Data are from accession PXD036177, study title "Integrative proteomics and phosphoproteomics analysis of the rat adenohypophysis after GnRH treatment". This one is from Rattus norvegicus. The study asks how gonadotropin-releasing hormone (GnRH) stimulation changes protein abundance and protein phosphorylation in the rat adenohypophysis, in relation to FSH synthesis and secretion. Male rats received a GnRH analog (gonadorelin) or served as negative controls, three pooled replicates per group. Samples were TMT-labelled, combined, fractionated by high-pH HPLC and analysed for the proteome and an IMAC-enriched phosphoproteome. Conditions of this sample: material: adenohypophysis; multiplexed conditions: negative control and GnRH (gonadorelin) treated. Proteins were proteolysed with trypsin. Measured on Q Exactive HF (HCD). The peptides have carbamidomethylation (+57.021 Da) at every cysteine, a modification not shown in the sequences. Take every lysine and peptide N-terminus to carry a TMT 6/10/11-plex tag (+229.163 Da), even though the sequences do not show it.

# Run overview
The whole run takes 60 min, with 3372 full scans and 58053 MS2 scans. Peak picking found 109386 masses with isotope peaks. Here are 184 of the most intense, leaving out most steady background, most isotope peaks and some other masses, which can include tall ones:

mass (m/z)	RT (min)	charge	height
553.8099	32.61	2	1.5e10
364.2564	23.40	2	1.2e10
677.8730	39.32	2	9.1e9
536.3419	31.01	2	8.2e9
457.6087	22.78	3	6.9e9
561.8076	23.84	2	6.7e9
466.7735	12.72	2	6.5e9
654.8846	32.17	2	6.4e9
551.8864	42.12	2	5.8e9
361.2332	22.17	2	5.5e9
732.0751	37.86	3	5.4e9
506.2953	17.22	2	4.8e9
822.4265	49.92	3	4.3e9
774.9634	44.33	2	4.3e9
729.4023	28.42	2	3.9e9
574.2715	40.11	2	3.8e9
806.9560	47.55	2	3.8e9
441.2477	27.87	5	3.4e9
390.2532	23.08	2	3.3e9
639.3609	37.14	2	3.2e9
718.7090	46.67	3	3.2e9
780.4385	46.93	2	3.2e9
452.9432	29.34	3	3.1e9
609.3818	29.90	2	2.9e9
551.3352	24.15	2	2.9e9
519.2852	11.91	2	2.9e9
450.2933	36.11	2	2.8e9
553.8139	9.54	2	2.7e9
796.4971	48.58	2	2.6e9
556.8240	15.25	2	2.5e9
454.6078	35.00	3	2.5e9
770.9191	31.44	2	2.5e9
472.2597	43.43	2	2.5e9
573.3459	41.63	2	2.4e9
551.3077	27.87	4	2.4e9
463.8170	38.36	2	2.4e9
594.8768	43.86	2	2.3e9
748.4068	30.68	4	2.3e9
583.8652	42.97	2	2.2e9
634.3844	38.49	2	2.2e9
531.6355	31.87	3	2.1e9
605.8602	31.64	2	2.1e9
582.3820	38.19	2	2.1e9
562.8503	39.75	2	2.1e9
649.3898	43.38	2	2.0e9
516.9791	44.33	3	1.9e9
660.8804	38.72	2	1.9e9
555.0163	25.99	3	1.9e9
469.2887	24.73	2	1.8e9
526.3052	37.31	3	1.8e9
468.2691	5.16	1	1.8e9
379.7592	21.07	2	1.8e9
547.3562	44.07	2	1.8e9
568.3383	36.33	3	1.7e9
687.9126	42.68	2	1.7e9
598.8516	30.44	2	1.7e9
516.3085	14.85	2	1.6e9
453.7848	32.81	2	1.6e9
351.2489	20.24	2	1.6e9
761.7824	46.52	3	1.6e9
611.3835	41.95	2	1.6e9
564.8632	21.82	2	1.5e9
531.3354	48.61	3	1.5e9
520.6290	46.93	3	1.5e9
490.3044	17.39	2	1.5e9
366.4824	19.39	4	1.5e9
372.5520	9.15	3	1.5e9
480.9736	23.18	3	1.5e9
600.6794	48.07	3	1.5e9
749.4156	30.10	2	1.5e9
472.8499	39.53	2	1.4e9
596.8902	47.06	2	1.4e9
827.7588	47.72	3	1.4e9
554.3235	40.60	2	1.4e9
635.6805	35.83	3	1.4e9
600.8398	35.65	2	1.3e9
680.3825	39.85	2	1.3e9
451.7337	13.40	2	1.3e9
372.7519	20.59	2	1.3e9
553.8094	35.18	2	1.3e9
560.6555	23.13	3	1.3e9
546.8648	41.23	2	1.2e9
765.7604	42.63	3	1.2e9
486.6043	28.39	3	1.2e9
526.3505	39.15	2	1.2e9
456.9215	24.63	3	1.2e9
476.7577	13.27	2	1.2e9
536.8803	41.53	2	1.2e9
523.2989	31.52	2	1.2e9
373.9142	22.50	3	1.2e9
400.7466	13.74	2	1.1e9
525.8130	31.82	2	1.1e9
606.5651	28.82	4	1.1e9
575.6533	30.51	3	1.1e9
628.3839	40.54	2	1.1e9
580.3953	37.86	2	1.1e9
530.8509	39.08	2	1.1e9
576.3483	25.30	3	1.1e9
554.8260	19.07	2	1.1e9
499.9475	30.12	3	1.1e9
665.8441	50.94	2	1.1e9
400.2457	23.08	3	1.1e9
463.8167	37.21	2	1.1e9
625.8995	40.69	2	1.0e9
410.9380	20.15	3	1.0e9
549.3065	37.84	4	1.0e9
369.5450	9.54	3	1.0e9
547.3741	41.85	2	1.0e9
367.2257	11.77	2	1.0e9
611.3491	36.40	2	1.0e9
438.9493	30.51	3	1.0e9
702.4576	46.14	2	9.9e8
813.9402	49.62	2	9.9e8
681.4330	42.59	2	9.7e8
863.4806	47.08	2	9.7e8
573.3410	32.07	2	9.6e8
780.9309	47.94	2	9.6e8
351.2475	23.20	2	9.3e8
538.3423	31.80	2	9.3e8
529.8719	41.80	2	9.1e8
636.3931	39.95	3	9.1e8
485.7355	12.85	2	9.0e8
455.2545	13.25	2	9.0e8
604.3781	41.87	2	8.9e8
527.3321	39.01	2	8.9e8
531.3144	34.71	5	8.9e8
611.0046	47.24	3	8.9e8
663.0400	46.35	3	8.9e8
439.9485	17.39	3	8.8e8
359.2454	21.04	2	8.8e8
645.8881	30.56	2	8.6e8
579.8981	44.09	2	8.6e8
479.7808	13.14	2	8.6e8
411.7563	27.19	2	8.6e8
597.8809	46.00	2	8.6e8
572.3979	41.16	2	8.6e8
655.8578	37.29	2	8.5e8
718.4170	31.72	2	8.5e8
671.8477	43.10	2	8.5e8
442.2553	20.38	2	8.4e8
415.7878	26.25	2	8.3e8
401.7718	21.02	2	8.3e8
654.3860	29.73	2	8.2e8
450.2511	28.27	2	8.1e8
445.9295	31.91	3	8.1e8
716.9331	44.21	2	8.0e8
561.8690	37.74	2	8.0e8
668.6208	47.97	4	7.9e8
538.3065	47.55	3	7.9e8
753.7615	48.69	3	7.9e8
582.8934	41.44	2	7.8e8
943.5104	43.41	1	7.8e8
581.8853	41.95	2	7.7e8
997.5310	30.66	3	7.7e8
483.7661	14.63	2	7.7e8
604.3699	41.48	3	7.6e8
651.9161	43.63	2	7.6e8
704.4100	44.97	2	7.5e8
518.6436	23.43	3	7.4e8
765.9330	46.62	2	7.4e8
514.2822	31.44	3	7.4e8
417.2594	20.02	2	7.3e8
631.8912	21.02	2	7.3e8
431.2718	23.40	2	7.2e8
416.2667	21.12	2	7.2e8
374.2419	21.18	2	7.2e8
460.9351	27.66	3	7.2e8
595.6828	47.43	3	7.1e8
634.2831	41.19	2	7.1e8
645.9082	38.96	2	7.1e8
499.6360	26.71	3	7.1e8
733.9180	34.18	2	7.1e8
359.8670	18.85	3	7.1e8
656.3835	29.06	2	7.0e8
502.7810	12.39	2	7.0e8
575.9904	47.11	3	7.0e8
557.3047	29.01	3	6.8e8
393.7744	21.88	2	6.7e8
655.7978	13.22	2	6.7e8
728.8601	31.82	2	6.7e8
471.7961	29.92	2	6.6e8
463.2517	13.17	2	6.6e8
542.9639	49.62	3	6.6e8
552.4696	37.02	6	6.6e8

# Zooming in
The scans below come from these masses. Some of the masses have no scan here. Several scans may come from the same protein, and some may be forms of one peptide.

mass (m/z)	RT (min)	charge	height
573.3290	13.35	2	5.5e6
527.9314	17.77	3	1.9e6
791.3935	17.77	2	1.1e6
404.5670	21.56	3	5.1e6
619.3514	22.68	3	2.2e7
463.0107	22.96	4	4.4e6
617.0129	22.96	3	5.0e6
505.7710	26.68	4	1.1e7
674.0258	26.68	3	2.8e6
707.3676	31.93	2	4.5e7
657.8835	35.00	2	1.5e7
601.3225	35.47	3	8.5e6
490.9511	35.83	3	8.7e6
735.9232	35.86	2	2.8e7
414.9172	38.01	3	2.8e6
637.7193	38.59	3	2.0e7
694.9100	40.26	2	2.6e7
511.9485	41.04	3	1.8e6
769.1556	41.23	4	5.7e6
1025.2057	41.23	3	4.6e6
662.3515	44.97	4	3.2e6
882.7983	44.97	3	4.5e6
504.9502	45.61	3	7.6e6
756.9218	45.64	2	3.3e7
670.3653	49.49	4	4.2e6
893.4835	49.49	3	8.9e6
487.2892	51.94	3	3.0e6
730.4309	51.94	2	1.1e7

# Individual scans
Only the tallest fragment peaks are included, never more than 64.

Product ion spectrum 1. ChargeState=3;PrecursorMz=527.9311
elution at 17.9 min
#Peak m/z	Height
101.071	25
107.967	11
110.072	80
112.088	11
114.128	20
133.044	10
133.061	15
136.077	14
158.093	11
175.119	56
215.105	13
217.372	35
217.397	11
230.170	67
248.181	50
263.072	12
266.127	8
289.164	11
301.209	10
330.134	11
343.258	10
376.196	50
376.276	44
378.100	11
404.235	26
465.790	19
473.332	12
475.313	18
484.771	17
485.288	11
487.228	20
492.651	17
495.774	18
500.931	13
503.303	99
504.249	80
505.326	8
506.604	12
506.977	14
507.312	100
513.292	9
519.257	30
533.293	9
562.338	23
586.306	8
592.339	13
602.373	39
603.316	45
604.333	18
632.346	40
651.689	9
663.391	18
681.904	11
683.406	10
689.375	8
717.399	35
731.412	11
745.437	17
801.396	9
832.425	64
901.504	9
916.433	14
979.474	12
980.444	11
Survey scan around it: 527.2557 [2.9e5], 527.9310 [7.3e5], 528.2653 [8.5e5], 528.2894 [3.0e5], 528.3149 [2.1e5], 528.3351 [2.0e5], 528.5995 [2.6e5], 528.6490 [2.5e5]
Peptide: SSVVDDM(+15.99)VQSNR (high, 99%)
Protein: Inositol-3-phosphate synthase 1 (Isyna1, Q6AYK3)
Peak labels: 101.071 Q immonium, 112.088 R-NH3 immonium, 158.093 y1-NH3, 175.119 y1, 230.170 tag ion, 289.164 y2, 376.196 y3, 404.235 b2, 475.313 a3, 485.288 b3-H2O, 487.228 y4-NH3, 503.303 b3, 504.249 y4, 602.373 b4, 603.316 y5, 717.399 b5, 832.425 b6, 979.474 b7

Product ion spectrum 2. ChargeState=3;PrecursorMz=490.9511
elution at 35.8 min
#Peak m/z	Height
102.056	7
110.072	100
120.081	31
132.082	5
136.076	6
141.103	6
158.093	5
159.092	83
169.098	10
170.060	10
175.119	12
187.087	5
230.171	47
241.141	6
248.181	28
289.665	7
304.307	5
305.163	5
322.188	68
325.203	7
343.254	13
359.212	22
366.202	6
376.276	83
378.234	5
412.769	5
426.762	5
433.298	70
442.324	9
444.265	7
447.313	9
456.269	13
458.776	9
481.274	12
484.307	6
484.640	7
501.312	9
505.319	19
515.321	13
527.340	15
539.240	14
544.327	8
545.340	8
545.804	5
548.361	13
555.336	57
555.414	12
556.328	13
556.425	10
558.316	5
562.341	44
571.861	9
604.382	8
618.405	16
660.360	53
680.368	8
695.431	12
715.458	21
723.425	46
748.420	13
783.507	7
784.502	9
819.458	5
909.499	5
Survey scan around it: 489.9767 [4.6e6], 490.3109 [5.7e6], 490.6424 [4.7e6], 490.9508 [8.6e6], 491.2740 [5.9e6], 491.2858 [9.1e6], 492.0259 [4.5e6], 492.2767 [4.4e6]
Peptide: EPVPAWEGK (high, 99%)
Protein: Microtubule-associated protein 1A (Map1a, P34926)
Peak labels: 102.056 E immonium, 159.092 W immonium, 230.171 tag ion, 359.212 b1, 366.202 y4-NH3++, 376.276 y1, 433.298 y2, 456.269 b2, 527.340 a3, 544.327 y3-H2O, 555.336 b3, 562.341 y3, 695.431 a5, 723.425 b5, 748.420 y4, 819.458 y5, 909.499 b6

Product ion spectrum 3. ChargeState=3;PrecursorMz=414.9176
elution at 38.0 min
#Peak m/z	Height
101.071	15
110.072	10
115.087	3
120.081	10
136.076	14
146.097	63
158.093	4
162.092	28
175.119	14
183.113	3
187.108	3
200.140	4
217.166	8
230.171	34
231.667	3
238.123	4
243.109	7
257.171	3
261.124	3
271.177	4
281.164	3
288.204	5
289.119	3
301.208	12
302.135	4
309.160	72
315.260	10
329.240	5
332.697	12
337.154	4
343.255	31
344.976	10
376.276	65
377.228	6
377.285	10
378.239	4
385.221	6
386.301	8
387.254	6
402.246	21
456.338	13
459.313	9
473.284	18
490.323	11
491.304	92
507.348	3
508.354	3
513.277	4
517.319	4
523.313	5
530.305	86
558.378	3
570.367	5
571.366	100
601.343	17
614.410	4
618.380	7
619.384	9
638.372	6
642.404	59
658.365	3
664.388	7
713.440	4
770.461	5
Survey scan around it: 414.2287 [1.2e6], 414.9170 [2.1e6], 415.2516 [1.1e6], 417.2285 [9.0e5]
Peptide: LLDAAGANLR (high, 99%)
Protein: Glyoxylate reductase/hydroxypyruvate reductase (Grhpr, A0A8J8XIM5)
Peak labels: 158.093 y1-NH3, 175.119 y1, 230.171 tag ion, 243.109 int GAN, 271.177 y2-NH3, 288.204 y2, 315.260 a1, 343.255 b1, 385.221 y3-NH3, 402.246 y3, 456.338 b2, 473.284 y4, 513.277 y5-NH3, 530.305 y5, 571.366 b3, 601.343 y6, 614.410 a4, 642.404 b4, 713.440 b5, 770.461 b6

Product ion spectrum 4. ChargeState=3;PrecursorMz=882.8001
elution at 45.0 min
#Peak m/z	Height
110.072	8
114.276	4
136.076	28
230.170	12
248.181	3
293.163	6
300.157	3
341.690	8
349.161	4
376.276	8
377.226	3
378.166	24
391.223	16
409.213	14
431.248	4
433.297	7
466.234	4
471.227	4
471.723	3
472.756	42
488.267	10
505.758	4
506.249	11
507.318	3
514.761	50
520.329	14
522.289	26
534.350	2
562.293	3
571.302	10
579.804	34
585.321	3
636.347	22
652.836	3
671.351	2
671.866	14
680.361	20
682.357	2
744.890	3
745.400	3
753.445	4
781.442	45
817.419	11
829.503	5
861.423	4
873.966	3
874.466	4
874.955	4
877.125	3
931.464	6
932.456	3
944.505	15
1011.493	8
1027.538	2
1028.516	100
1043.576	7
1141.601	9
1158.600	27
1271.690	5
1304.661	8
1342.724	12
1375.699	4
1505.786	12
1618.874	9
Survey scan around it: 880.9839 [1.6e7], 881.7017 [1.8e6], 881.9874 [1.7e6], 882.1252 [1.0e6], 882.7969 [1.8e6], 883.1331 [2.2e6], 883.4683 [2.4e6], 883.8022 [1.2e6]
Peptide: GGSGPPVYVDLAYIPNHCSGK (high, 99%)
Protein: Microtubule-associated protein 1A (Map1a, P34926)
Peak labels: 110.072 H immonium, 136.076 Y immonium, 230.170 tag ion, 300.157 int DLA, 349.161 int PNH, 376.276 y1, 378.166 int YVD, 409.213 y5++, 431.248 b3, 433.297 y2, 466.234 y6++, 488.267 b4, 505.758 y7-H2O++, 506.249 y7-NH3++, 514.761 y7++, 520.329 y3, 562.293 y8-H2O++, 571.302 y8++, 585.321 b5, 652.836 y9++, 680.361 y4, 744.890 y11++, 753.445 a7, 781.442 b7, 817.419 y5, 877.125 parent-NH3+++, 931.464 y6, 944.505 b8, 1011.493 y7-NH3, 1028.516 y7, 1043.576 b9, 1141.601 y8, 1158.600 b10, 1271.690 b11, 1304.661 y9, 1342.724 b12, 1375.699 y10, 1505.786 b13, 1618.874 b14

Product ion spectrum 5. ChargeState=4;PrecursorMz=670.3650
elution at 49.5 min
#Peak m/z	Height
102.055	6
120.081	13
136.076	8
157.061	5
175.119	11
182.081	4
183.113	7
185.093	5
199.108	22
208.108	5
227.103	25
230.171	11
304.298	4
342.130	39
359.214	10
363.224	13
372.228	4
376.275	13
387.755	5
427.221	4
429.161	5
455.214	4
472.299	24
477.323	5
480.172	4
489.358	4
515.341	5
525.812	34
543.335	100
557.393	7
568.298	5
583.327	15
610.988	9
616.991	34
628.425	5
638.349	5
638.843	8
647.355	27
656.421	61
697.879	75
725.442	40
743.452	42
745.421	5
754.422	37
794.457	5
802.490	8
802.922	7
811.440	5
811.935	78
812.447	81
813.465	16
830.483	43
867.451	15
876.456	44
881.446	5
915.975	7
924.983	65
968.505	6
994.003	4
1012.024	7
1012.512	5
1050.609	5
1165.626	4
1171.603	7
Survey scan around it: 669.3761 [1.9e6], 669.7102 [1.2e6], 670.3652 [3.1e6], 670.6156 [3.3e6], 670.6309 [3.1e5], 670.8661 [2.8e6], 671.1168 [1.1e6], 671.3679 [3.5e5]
Peptide: ELALSSPEDLTQDFEELKR (high, 99%)
Protein: Microtubule-associated protein 1A (Map1a, P34926)
Peak labels: 102.055 E immonium, 120.081 F immonium, 175.119 y1, 185.093 int SP, 199.108 int PE-CO, 227.103 int PE, 230.171 tag ion, 342.130 int PED, 359.214 b1, 387.755 y4++, 429.161 int SPED, 455.214 int PEDL, 472.299 b2, 515.341 a3, 525.812 y6++, 543.335 b3, 583.327 y7++, 616.991 y13+++, 628.425 a4, 638.349 y8-H2O++, 638.843 y8-NH3++, 647.355 y8++, 656.421 b4, 697.879 y9++, 725.442 b5-H2O, 743.452 b5, 745.421 y10-H2O++, 754.422 y10++, 802.490 a6, 802.922 y11-H2O++, 811.935 y11++, 830.483 b6, 867.451 y12-H2O++, 876.456 y12++, 915.975 y13-H2O++, 924.983 y13++, 968.505 y14++, 1012.024 y15++, 1050.609 y6, 1171.603 b9

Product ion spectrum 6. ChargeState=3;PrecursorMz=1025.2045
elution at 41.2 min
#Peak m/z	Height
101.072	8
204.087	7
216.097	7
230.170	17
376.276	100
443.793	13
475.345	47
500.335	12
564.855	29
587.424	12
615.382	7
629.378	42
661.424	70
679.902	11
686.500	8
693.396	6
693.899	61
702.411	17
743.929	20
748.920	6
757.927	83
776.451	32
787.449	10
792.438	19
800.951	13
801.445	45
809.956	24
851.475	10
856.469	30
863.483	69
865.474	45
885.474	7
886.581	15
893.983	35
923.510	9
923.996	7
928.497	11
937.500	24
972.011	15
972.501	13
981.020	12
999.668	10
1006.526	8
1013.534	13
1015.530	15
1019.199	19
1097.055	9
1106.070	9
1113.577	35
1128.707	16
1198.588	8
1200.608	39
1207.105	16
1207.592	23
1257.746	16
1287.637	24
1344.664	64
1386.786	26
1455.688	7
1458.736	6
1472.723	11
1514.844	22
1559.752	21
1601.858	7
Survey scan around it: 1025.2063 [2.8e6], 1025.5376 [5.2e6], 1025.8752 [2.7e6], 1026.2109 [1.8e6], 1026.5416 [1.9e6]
Peptide: KVAELEEEQSQGSSSYSDWVK (high, 99%)
Protein: Microtubule-associated protein 1A (Map1a, P34926)
Peak labels: 101.072 Q immonium, 216.097 int QS, 230.170 tag ion, 376.276 y1, 443.793 b4++, 475.345 y2, 500.335 b5++, 564.855 b6++, 587.424 b1, 629.378 b7++, 661.424 y3, 686.500 b2, 693.899 b8++, 748.920 b9-H2O++, 757.927 b9++, 776.451 y4, 792.438 b10-H2O++, 801.445 b10++, 856.469 b11-H2O++, 863.483 y5, 865.474 b11++, 885.474 b12-NH3++, 886.581 b4, 893.983 b12++, 928.497 b13-H2O++, 937.500 b13++, 972.011 b14-H2O++, 972.501 b14-NH3++, 981.020 b14++, 999.668 b5, 1015.530 b15-H2O++, 1019.199 parent-H2O+++, 1097.055 b16-H2O++, 1106.070 b16++, 1113.577 y7, 1128.707 b6, 1198.588 b18-NH3++, 1200.608 y8, 1207.105 b18++, 1257.746 b7, 1287.637 y9, 1344.664 y10, 1386.786 b8, 1455.688 y11-NH3, 1472.723 y11, 1514.844 b9, 1559.752 y12

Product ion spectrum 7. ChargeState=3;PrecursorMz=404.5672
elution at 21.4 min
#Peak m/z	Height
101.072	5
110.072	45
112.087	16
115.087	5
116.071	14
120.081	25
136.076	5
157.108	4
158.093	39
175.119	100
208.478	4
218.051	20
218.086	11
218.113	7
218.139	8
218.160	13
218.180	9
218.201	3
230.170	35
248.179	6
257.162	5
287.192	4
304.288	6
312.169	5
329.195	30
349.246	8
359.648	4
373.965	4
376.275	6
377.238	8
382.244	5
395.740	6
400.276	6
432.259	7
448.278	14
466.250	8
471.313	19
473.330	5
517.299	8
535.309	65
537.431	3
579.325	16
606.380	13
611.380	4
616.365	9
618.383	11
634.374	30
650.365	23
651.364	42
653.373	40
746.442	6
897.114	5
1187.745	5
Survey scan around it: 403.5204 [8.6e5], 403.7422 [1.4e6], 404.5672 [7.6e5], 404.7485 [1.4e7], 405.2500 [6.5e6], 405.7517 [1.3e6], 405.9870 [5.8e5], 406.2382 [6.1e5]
Peptide: GLAFQHPGR (high, 99%)
Protein: Cyclin-dependent kinase 18 (Cdk18, O35832)
Peak labels: 101.072 Q immonium, 110.072 H immonium, 112.087 R-NH3 immonium, 120.081 F immonium, 157.108 y1-H2O, 158.093 y1-NH3, 175.119 y1, 230.170 tag ion, 287.192 b1, 312.169 y3-NH3, 329.195 y3, 400.276 b2, 466.250 y4, 471.313 b3, 618.383 b4, 746.442 b5

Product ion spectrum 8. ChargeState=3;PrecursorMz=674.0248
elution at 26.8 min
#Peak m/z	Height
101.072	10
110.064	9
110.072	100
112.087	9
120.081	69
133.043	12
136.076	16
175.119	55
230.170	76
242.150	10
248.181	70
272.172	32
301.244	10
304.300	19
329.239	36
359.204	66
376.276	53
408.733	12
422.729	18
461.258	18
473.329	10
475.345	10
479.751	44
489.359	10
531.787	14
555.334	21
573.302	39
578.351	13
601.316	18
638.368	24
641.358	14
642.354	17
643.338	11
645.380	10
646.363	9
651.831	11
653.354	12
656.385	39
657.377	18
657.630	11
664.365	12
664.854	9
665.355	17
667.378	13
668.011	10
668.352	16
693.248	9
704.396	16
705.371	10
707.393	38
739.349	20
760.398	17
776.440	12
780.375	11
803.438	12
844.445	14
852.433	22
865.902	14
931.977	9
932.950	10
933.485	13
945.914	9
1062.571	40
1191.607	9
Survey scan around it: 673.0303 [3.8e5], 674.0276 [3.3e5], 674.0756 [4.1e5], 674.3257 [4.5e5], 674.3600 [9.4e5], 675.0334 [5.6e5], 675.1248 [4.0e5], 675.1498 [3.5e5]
Peptide: QTFTHNPLLQHDPSR (high, 99%)
Protein: OXA1L, mitochondrial inner membrane protein (Oxa1l, D3ZRH1)
Peak labels: 101.072 Q immonium, 110.072 H immonium, 112.087 R-NH3 immonium, 120.081 F immonium, 175.119 y1, 230.170 tag ion, 359.204 y3, 422.729 b5++, 479.751 b6++, 531.787 y9++, 578.351 a3, 641.358 b9++, 668.352 parent-NH3+++, 707.393 b4, 739.349 y6, 844.445 b5, 852.433 y7, 1062.571 y9

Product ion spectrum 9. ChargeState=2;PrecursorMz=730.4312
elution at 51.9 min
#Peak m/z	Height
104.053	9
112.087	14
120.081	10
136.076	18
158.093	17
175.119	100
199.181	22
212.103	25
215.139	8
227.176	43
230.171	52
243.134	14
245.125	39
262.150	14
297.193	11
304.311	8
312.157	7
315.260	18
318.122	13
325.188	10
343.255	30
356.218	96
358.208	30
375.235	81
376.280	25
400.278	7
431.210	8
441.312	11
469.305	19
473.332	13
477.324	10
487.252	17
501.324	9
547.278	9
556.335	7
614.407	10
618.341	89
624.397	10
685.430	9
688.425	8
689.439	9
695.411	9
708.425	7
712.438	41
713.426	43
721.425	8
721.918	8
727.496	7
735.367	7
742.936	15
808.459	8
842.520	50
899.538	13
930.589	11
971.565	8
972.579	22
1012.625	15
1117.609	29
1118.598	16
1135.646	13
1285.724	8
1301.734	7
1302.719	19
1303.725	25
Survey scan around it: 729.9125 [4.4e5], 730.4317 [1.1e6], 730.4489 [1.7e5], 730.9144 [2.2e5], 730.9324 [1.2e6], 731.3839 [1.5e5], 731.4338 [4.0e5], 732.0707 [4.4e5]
Peptide: IGTLLDGIICR (high, 99%)
Protein: Tp53rk binding protein (Tprkb, M0RBP8)
Peak labels: 112.087 R-NH3 immonium, 158.093 y1-NH3, 175.119 y1, 230.171 tag ion, 315.260 a1, 318.122 y2-NH3, 343.255 b1, 400.278 b2, 431.210 y3-NH3, 473.332 a3, 501.324 b3, 614.407 b4, 618.341 y5, 721.425 parent-H2O++, 721.918 parent-NH3++, 727.496 b5, 842.520 b6, 899.538 b7, 1012.625 b8, 1117.609 y10

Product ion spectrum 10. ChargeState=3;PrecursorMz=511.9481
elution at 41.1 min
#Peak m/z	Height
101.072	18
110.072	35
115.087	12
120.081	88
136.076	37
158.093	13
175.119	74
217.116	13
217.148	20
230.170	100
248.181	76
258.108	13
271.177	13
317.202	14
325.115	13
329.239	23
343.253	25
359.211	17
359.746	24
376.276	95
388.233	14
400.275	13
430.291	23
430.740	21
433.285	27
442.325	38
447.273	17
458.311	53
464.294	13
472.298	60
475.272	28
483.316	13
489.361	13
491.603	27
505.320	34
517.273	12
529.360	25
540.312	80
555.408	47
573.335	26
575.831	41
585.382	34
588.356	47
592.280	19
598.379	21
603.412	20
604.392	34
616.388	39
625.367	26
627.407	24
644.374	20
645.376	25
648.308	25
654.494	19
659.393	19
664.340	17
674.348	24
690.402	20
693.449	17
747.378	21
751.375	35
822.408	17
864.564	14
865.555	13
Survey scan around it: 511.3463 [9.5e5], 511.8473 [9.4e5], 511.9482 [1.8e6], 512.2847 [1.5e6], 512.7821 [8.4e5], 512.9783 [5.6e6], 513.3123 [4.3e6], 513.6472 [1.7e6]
Peptide: SASLAQVNDMLR (high, 99%)
Protein: Ciliary rootlet coiled-coil, rootletin (Crocc, A0A8I5ZM97)
Peak labels: 101.072 Q immonium, 158.093 y1-NH3, 175.119 y1, 230.170 tag ion, 271.177 y2-NH3, 317.202 b1, 388.233 b2, 447.273 a3, 475.272 b3, 588.356 b4, 648.308 y5, 659.393 b5, 747.378 y6

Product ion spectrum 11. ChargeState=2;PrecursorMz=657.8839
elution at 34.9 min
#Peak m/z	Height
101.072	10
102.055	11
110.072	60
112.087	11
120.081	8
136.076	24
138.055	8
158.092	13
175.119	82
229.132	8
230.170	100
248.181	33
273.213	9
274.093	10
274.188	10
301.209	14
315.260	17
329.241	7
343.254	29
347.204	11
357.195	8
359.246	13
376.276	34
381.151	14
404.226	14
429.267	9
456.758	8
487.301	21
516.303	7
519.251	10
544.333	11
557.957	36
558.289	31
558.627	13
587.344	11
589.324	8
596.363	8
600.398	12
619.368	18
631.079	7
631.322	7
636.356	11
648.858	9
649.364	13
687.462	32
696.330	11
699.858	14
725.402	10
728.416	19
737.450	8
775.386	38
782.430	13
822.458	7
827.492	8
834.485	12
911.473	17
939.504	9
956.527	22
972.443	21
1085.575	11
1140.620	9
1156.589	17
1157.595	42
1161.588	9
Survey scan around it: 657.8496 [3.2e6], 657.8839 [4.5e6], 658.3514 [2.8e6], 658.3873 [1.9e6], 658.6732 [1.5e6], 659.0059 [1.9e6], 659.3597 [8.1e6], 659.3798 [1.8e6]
Peptide: AQGLEVELAR (high, 99%)
Protein: Ciliary rootlet coiled-coil, rootletin (Crocc, A0A8I5ZM97)
Peak labels: 101.072 Q immonium, 102.055 E immonium, 112.087 R-NH3 immonium, 158.092 y1-NH3, 175.119 y1, 229.132 y2-NH3, 230.170 tag ion, 273.213 a1, 301.209 b1, 429.267 b2, 728.416 b5, 827.492 b6, 939.504 b7-NH3, 956.527 b7
Another precursor seems to contribute: IFEYETQR (2+), giving 404.226 y3, 619.368 b3, 696.330 y5, 782.430 b4, 911.473 b5, 972.443 y7

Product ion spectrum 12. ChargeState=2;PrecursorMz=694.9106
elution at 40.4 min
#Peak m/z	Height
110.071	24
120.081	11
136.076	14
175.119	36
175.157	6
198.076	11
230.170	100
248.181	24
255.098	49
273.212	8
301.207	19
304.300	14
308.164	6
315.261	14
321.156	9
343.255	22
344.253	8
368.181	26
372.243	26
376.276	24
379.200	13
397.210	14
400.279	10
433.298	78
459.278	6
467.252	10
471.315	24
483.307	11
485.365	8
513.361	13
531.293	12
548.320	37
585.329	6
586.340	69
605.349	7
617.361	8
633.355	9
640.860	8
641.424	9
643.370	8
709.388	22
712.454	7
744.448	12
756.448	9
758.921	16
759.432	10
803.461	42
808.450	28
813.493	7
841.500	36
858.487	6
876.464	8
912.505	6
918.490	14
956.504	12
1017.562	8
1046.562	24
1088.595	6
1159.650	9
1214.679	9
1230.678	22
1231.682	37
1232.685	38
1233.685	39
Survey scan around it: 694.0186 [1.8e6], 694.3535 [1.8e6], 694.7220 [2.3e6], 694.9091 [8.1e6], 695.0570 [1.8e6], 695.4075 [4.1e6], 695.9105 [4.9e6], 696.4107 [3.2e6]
Peptide: LGIQAEPLYR (high, 99%)
Protein: Microtubule-associated protein 1A (Map1a, P34926)
Peak labels: 136.076 Y immonium, 175.119 y1, 230.170 tag ion, 315.261 a1, 321.156 y2-NH3, 343.255 b1, 400.279 b2, 485.365 a3, 513.361 b3, 531.293 y4-NH3, 548.320 y4, 641.424 b4, 712.454 b5, 841.500 b6, 876.464 y7, 1046.562 y9, 1214.679 b9

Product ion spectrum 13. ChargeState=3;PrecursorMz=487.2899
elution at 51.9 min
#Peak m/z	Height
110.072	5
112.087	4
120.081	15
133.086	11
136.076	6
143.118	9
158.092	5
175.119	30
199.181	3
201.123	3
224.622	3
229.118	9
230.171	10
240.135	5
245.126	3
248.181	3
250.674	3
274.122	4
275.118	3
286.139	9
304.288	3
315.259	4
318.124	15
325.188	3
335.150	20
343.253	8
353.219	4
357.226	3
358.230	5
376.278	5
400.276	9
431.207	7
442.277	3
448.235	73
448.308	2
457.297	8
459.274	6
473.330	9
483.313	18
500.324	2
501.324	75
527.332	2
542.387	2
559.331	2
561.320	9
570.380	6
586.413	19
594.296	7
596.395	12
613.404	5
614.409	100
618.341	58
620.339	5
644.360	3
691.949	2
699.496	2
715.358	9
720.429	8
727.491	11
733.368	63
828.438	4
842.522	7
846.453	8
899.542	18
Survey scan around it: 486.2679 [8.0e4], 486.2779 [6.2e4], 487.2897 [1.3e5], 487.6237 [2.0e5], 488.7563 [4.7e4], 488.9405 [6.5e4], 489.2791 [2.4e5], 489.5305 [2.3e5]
The same neutral mass as scan 9, in a different charge state and at about the same time. The peaks in common include that scan's b2, b3, b4, b5, b6, b7, y1 and y5.
Peptide: IGTLLDGIICR (high, 99%)
Protein: Tp53rk binding protein (Tprkb, M0RBP8)
Peak labels: 112.087 R-NH3 immonium, 158.092 y1-NH3, 175.119 y1, 201.123 int LD-CO, 224.622 y3++, 229.118 int LD, 230.171 tag ion, 274.122 int IC, 286.139 int LDG, 315.259 a1, 318.124 y2-NH3, 335.150 y2, 343.253 b1, 400.276 b2, 431.207 y3-NH3, 448.235 y3, 473.330 a3, 483.313 b3-H2O, 501.324 b3, 561.320 y4, 586.413 a4, 596.395 b4-H2O, 614.409 b4, 618.341 y5, 699.496 a5, 715.358 y6-H2O, 727.491 b5, 733.368 y6, 828.438 y7-H2O, 842.522 b6, 846.453 y7, 899.542 b7

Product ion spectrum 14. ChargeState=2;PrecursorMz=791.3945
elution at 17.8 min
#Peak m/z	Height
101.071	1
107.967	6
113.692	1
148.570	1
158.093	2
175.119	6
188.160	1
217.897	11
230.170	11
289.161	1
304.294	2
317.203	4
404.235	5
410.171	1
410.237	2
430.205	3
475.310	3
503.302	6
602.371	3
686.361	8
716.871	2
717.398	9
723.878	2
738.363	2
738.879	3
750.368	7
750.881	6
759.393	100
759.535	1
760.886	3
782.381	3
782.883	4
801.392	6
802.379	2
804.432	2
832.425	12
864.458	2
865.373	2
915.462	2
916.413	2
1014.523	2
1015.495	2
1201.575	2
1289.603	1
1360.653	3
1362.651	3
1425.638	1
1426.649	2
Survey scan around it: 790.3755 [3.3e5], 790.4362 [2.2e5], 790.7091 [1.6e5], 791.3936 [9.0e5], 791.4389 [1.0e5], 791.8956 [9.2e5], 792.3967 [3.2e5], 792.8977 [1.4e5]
Same neutral mass as scan 1, at another charge and at about the same time. The peaks in common include scan 1's b2, b3, b4, b5, b6, y1 and y2.
Peptide: SSVVDDM(+15.99)VQSNR (high, 99%)
Protein: Inositol-3-phosphate synthase 1 (Isyna1, Q6AYK3)
Peak labels: 101.071 Q immonium, 158.093 y1-NH3, 175.119 y1, 230.170 tag ion, 289.161 y2, 317.203 b1, 404.235 b2, 475.310 a3, 503.302 b3, 602.371 b4, 686.361 y6-CH4SO, 717.398 b5, 759.393 parent-CH4SO++, 782.381 parent-H2O++, 782.883 parent-NH3++, 804.432 a6, 832.425 b6, 915.462 b7-CH4SO, 916.413 y8-CH4SO, 1201.575 y11-CH4SO

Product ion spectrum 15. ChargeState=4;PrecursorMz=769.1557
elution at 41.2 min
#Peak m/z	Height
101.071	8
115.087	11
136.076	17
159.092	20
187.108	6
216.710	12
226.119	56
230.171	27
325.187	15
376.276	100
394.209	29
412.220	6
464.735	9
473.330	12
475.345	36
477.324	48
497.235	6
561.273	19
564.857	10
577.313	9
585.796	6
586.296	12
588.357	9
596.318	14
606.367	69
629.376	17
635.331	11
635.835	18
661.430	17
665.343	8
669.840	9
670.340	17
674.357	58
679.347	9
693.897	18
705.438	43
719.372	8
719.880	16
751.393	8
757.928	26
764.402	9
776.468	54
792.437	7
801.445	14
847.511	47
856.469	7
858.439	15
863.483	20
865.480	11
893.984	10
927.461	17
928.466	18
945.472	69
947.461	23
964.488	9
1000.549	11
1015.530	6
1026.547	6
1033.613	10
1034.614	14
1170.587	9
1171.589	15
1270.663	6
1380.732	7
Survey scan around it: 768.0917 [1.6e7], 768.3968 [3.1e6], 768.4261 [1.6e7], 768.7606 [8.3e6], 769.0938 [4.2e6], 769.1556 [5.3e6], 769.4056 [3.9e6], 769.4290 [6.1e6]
The same neutral mass as scan 6, at another charge and at about the same time. Shared peaks include that scan's b9++, b10++, b11++, b12++, y1, y2, y3 and y5.
Peptide: KVAELEEEQSQGSSSYSDWVK (high, 99%)
Protein: Microtubule-associated protein 1A (Map1a, P34926)
Peak labels: 101.071 Q immonium, 136.076 Y immonium, 159.092 W immonium, 230.171 tag ion, 376.276 y1, 475.345 y2, 564.857 b6++, 629.376 b7++, 661.430 y3, 693.897 b8++, 757.928 b9++, 792.437 b10-H2O++, 801.445 b10++, 856.469 b11-H2O++, 863.483 y5, 865.480 b11++, 893.984 b12++, 1015.530 b15-H2O++, 1026.547 y6
Another precursor seems to contribute: SEDLPSSPQVSVAAVETK (3+), giving 477.324 y2, 561.273 b3, 606.367 y3, 674.357 b4, 705.438 y4, 776.468 y5, 847.511 y6, 858.439 b6, 945.472 b7, 1033.613 y8, 1170.587 b9

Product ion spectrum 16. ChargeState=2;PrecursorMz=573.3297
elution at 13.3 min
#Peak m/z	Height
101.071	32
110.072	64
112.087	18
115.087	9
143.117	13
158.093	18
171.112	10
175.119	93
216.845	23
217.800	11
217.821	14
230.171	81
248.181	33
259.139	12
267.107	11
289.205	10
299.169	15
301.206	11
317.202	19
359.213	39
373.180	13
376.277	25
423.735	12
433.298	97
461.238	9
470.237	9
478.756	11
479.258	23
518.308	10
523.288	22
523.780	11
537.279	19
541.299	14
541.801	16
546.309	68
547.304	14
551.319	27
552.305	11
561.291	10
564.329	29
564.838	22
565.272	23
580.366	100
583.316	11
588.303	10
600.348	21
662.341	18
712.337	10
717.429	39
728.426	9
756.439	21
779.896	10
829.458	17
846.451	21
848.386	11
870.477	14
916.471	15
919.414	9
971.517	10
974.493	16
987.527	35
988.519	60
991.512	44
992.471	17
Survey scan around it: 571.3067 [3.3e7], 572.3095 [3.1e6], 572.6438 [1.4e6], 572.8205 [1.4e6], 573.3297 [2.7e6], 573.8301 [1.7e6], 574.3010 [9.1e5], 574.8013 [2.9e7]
Peptide: STQPLNTR (high, 99%)
Protein: Wings apart-like protein homolog (Wapl, D4ADT3)
Peak labels: 101.071 Q immonium, 112.087 R-NH3 immonium, 158.093 y1-NH3, 175.119 y1, 230.171 tag ion, 259.139 y2-NH3, 289.205 a1, 317.202 b1, 373.180 y3-NH3, 518.308 a3, 546.309 b3, 564.329 parent-H2O++, 583.316 y5-NH3, 600.348 y5, 756.439 b5, 829.458 y7, 870.477 b6, 971.517 b7

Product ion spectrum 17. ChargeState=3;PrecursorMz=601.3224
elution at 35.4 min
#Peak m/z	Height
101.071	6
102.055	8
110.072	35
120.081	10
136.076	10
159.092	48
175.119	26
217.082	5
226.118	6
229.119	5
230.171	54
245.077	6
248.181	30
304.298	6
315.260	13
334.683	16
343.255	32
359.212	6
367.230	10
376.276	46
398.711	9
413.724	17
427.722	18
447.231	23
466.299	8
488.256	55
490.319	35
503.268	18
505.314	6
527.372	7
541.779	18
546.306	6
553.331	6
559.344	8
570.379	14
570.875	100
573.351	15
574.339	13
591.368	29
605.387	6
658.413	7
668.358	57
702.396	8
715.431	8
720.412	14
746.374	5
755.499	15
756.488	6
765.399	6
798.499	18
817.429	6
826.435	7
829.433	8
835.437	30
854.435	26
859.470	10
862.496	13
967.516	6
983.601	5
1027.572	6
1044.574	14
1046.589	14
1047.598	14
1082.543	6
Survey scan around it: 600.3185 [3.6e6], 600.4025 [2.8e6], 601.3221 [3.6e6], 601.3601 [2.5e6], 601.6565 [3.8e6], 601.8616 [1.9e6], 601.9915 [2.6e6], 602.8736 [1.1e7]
Peptide: HVSDWLDETNK (high, 99%)
Protein: Spermatid perinuclear RNA-binding protein (Strbp, Q9JKU6)
Peak labels: 102.055 E immonium, 110.072 H immonium, 159.092 W immonium, 217.082 int DE-CO, 229.119 int LD, 230.171 tag ion, 245.077 int DE, 334.683 b4++, 367.230 b1, 376.276 y1, 427.722 b5++, 466.299 b2, 490.319 y2, 541.779 b7++, 553.331 b3, 573.351 y3-H2O, 574.339 y3-NH3, 591.368 y3, 668.358 b4, 702.396 y4-H2O, 720.412 y4, 817.429 y5-H2O, 835.437 y5, 854.435 b5, 967.516 b6, 1082.543 b7

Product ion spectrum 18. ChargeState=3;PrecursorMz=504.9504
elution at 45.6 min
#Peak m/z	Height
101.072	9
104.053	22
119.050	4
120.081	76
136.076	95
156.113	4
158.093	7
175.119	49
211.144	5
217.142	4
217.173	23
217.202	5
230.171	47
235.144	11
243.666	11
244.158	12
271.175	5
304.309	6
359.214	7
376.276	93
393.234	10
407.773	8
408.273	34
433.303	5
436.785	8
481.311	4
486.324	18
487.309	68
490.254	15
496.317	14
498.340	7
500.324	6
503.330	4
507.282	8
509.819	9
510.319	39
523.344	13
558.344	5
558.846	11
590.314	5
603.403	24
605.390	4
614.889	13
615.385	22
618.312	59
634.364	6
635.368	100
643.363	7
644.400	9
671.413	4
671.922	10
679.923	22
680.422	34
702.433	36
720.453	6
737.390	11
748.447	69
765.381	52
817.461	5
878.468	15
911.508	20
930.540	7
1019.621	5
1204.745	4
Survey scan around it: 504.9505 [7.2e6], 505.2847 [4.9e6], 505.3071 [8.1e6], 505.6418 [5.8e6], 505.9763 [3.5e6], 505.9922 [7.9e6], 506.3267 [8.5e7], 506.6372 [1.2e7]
Peptide: EMQFLMQK (high, 99%)
Protein: Microtubule-associated protein 1A (Map1a, P34926)
Peak labels: 101.072 Q immonium, 104.053 M immonium, 120.081 F immonium, 230.171 tag ion, 244.158 y2-NH3++, 359.214 b1, 376.276 y1, 486.324 y2-H2O, 487.309 y2-NH3, 490.254 b2, 590.314 a3, 618.312 b3, 635.368 y3, 737.390 a4, 765.381 b4, 878.468 b5

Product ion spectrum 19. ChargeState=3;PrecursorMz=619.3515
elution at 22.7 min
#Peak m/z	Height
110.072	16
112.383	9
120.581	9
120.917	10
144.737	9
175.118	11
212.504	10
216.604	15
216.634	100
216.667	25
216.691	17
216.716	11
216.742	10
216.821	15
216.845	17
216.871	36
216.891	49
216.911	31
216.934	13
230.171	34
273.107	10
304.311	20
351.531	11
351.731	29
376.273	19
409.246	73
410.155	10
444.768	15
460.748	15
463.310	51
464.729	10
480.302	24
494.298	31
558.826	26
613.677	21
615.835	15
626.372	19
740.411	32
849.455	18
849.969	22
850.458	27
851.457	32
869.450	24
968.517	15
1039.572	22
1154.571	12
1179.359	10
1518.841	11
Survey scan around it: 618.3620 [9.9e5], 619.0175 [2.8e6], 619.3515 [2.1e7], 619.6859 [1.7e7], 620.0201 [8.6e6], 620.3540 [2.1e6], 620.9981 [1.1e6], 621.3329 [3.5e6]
Peptide: KDDAVENYSK (high, 99%)
Protein: Spermatid perinuclear RNA-binding protein (Strbp, Q9JKU6)
Peak labels: 230.171 tag ion, 351.731 b2++, 376.273 y1, 409.246 b3++, 444.768 b4++, 463.310 y2, 494.298 b5++, 558.826 b6++, 613.677 parent-NH3+++, 615.835 b7++, 626.372 y3, 740.411 y4, 851.457 y5-H2O, 869.450 y5, 968.517 y6, 1039.572 y7, 1154.571 y8

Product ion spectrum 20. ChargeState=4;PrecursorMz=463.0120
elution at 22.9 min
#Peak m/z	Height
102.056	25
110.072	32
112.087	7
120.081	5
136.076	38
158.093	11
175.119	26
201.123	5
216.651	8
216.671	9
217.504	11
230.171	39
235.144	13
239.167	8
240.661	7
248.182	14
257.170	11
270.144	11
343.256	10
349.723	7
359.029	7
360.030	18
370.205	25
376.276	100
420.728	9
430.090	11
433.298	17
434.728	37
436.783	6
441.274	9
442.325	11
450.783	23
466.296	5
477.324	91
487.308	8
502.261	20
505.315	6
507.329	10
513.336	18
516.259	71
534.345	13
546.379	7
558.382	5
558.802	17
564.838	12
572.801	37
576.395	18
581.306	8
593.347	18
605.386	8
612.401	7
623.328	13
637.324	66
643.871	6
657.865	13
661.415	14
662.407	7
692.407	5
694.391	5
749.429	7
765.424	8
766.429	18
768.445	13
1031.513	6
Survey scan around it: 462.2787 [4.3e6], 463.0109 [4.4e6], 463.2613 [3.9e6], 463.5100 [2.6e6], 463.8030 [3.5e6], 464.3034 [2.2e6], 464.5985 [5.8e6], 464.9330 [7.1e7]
Peptide: TRHDEYLEVTK (high, 99%)
Protein: Microtubule-associated protein 1A (Map1a, P34926)
Peak labels: 102.056 E immonium, 110.072 H immonium, 112.087 R-NH3 immonium, 136.076 Y immonium, 201.123 int VT, 230.171 tag ion, 239.167 y2++, 370.205 b4++, 376.276 y1, 434.728 b5++, 477.324 y2, 516.259 b6++, 558.382 y3-H2O, 572.801 b7++, 576.395 y3, 637.324 b8++, 1031.513 b6

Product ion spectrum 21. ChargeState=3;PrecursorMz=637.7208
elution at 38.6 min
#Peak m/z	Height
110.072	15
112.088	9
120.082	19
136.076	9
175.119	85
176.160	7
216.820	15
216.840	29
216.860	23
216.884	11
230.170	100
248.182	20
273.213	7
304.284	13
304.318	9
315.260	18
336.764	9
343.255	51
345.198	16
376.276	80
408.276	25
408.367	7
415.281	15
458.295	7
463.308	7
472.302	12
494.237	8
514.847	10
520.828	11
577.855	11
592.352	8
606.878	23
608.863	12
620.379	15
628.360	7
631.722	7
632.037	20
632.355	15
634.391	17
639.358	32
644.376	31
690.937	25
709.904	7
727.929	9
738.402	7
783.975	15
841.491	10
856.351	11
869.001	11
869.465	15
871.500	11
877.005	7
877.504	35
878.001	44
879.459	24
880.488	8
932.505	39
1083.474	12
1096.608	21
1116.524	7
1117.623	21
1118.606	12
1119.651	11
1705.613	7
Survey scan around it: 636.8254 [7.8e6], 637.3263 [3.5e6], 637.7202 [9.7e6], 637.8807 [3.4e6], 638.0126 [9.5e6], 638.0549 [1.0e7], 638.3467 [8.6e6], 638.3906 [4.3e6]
Peptide: DLKPQNLLINER (high, 99%)
Protein: Cyclin-dependent kinase 18 (Cdk18, O35832) (or a close relative)
Peak labels: 112.088 R-NH3 immonium, 175.119 y1, 230.170 tag ion, 345.198 b1, 408.276 b3++, 520.828 b5++, 577.855 b6++, 631.722 parent-H2O+++, 632.037 parent-NH3+++, 634.391 b7++, 644.376 y5, 690.937 b8++, 783.975 y11++, 871.500 y7, 1096.608 y9

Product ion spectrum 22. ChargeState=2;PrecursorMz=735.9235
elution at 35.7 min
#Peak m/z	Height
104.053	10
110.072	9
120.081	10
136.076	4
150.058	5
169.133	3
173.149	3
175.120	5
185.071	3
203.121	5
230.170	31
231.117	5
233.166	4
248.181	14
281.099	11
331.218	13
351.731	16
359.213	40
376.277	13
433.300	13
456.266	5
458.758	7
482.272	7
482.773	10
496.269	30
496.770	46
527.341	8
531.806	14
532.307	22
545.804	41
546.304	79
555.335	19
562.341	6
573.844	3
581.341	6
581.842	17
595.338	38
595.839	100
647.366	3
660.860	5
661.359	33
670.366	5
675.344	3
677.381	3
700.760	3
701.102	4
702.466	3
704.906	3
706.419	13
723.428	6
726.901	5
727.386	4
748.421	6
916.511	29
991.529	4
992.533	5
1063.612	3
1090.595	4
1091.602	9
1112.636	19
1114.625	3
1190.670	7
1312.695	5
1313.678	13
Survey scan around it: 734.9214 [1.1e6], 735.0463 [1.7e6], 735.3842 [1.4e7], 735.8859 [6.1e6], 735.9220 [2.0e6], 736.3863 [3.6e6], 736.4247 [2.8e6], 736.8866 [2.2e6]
Same neutral mass as scan 2, in a different charge state and at about the same time. The peaks in common include that scan's b1, b2, b3, b5, y1, y2, y3 and y4.
Peptide: EPVPAWEGK (high, 99%)
Protein: Microtubule-associated protein 1A (Map1a, P34926)
Peak labels: 230.170 tag ion, 331.218 a1, 359.213 b1, 376.277 y1, 433.300 y2, 456.266 b2, 458.758 y6++, 527.341 a3, 555.335 b3, 562.341 y3, 723.428 b5, 748.421 y4, 916.511 y6, 1112.636 y8

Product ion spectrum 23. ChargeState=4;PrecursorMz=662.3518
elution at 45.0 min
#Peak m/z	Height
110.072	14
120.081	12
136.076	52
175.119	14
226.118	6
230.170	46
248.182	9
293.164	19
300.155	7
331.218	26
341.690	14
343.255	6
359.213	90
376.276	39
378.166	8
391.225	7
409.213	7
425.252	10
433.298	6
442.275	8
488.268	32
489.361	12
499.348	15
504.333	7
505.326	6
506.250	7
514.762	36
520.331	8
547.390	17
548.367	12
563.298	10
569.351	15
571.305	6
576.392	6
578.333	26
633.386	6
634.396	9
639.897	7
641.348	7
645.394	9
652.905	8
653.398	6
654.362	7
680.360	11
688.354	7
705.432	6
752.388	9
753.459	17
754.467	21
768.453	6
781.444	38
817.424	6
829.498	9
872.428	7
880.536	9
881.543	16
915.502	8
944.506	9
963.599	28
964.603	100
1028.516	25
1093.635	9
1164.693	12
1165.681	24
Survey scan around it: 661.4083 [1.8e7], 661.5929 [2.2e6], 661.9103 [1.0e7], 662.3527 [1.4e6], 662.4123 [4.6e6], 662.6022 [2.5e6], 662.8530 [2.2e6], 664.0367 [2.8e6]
The same neutral mass as scan 4, at another charge and at about the same time. The peaks in common include scan 4's y2, y3, y4, y5, y5++, y7, y7++ and y8++.
Peptide: GGSGPPVYVDLAYIPNHCSGK (high, 99%)
Protein: Microtubule-associated protein 1A (Map1a, P34926)
Peak labels: 110.072 H immonium, 136.076 Y immonium, 230.170 tag ion, 300.155 int DLA, 376.276 y1, 378.166 int YVD, 409.213 y5++, 433.298 y2, 488.268 b4, 506.250 y7-NH3++, 514.762 y7++, 520.331 y3, 571.305 y8++, 680.360 y4, 688.354 y10++, 781.444 b7, 817.424 y5, 944.506 b8, 1028.516 y7

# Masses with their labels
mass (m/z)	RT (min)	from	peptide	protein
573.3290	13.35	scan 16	STQPLNTR	Wapl
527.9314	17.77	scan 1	SSVVDDM(+15.99)VQSNR	Isyna1
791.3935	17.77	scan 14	SSVVDDM(+15.99)VQSNR	Isyna1
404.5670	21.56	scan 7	GLAFQHPGR	Cdk18
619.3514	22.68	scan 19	KDDAVENYSK	Strbp
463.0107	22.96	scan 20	TRHDEYLEVTK	Map1a
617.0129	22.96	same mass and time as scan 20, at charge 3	TRHDEYLEVTK	Map1a
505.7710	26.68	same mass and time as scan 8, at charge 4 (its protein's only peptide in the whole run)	QTFTHNPLLQHDPSR	Oxa1l (rests on one peptide)
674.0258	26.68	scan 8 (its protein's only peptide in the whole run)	QTFTHNPLLQHDPSR	Oxa1l (rests on one peptide)
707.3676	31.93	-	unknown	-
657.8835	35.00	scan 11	AQGLEVELAR	Crocc
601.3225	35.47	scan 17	HVSDWLDETNK	Strbp
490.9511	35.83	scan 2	EPVPAWEGK	Map1a
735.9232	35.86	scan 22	EPVPAWEGK	Map1a
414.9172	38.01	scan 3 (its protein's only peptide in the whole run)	LLDAAGANLR	Grhpr (rests on one peptide)
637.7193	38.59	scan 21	DLKPQNLLINER	Cdk18 (or a close relative)
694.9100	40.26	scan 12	LGIQAEPLYR	Map1a
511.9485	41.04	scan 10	SASLAQVNDMLR	Crocc
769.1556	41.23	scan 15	KVAELEEEQSQGSSSYSDWVK	Map1a
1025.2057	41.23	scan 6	KVAELEEEQSQGSSSYSDWVK	Map1a
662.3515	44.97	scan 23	GGSGPPVYVDLAYIPNHCSGK	Map1a
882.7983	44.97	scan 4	GGSGPPVYVDLAYIPNHCSGK	Map1a
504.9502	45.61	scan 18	EMQFLMQK	Map1a
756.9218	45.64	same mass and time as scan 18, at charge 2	EMQFLMQK	Map1a
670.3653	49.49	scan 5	ELALSSPEDLTQDFEELKR	Map1a
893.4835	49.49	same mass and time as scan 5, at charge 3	ELALSSPEDLTQDFEELKR	Map1a
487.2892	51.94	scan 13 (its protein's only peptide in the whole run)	IGTLLDGIICR	Tprkb (rests on one peptide)
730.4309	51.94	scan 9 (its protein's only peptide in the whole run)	IGTLLDGIICR	Tprkb (rests on one peptide)

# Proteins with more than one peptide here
- Scans 2, 4, 5, 6, 12, 15, 18, 20, 22 and 23: 7 peptides of Microtubule-associated protein 1A (Map1a, P34926). These scans cover residues 105-125, 169-178, 211-218, 522-540, 1634-1642, 2181-2191 and 2656-2676 of its 2774 residues.
- Scans 7 and 21: 2 peptides of Cyclin-dependent kinase 18 (Cdk18, O35832). These scans cover residues 242-253 and 434-442 of its 451 residues. 1 of the peptides could also come from a close relative.
- Scans 10 and 11: 2 peptides of Ciliary rootlet coiled-coil, rootletin (Crocc, A0A8I5ZM97). These scans cover residues 231-242 and 1414-1423 of its 1986 residues.
- Scans 17 and 19: 2 peptides of Spermatid perinuclear RNA-binding protein (Strbp, Q9JKU6). These scans cover residues 44-54 and 66-75 of its 671 residues.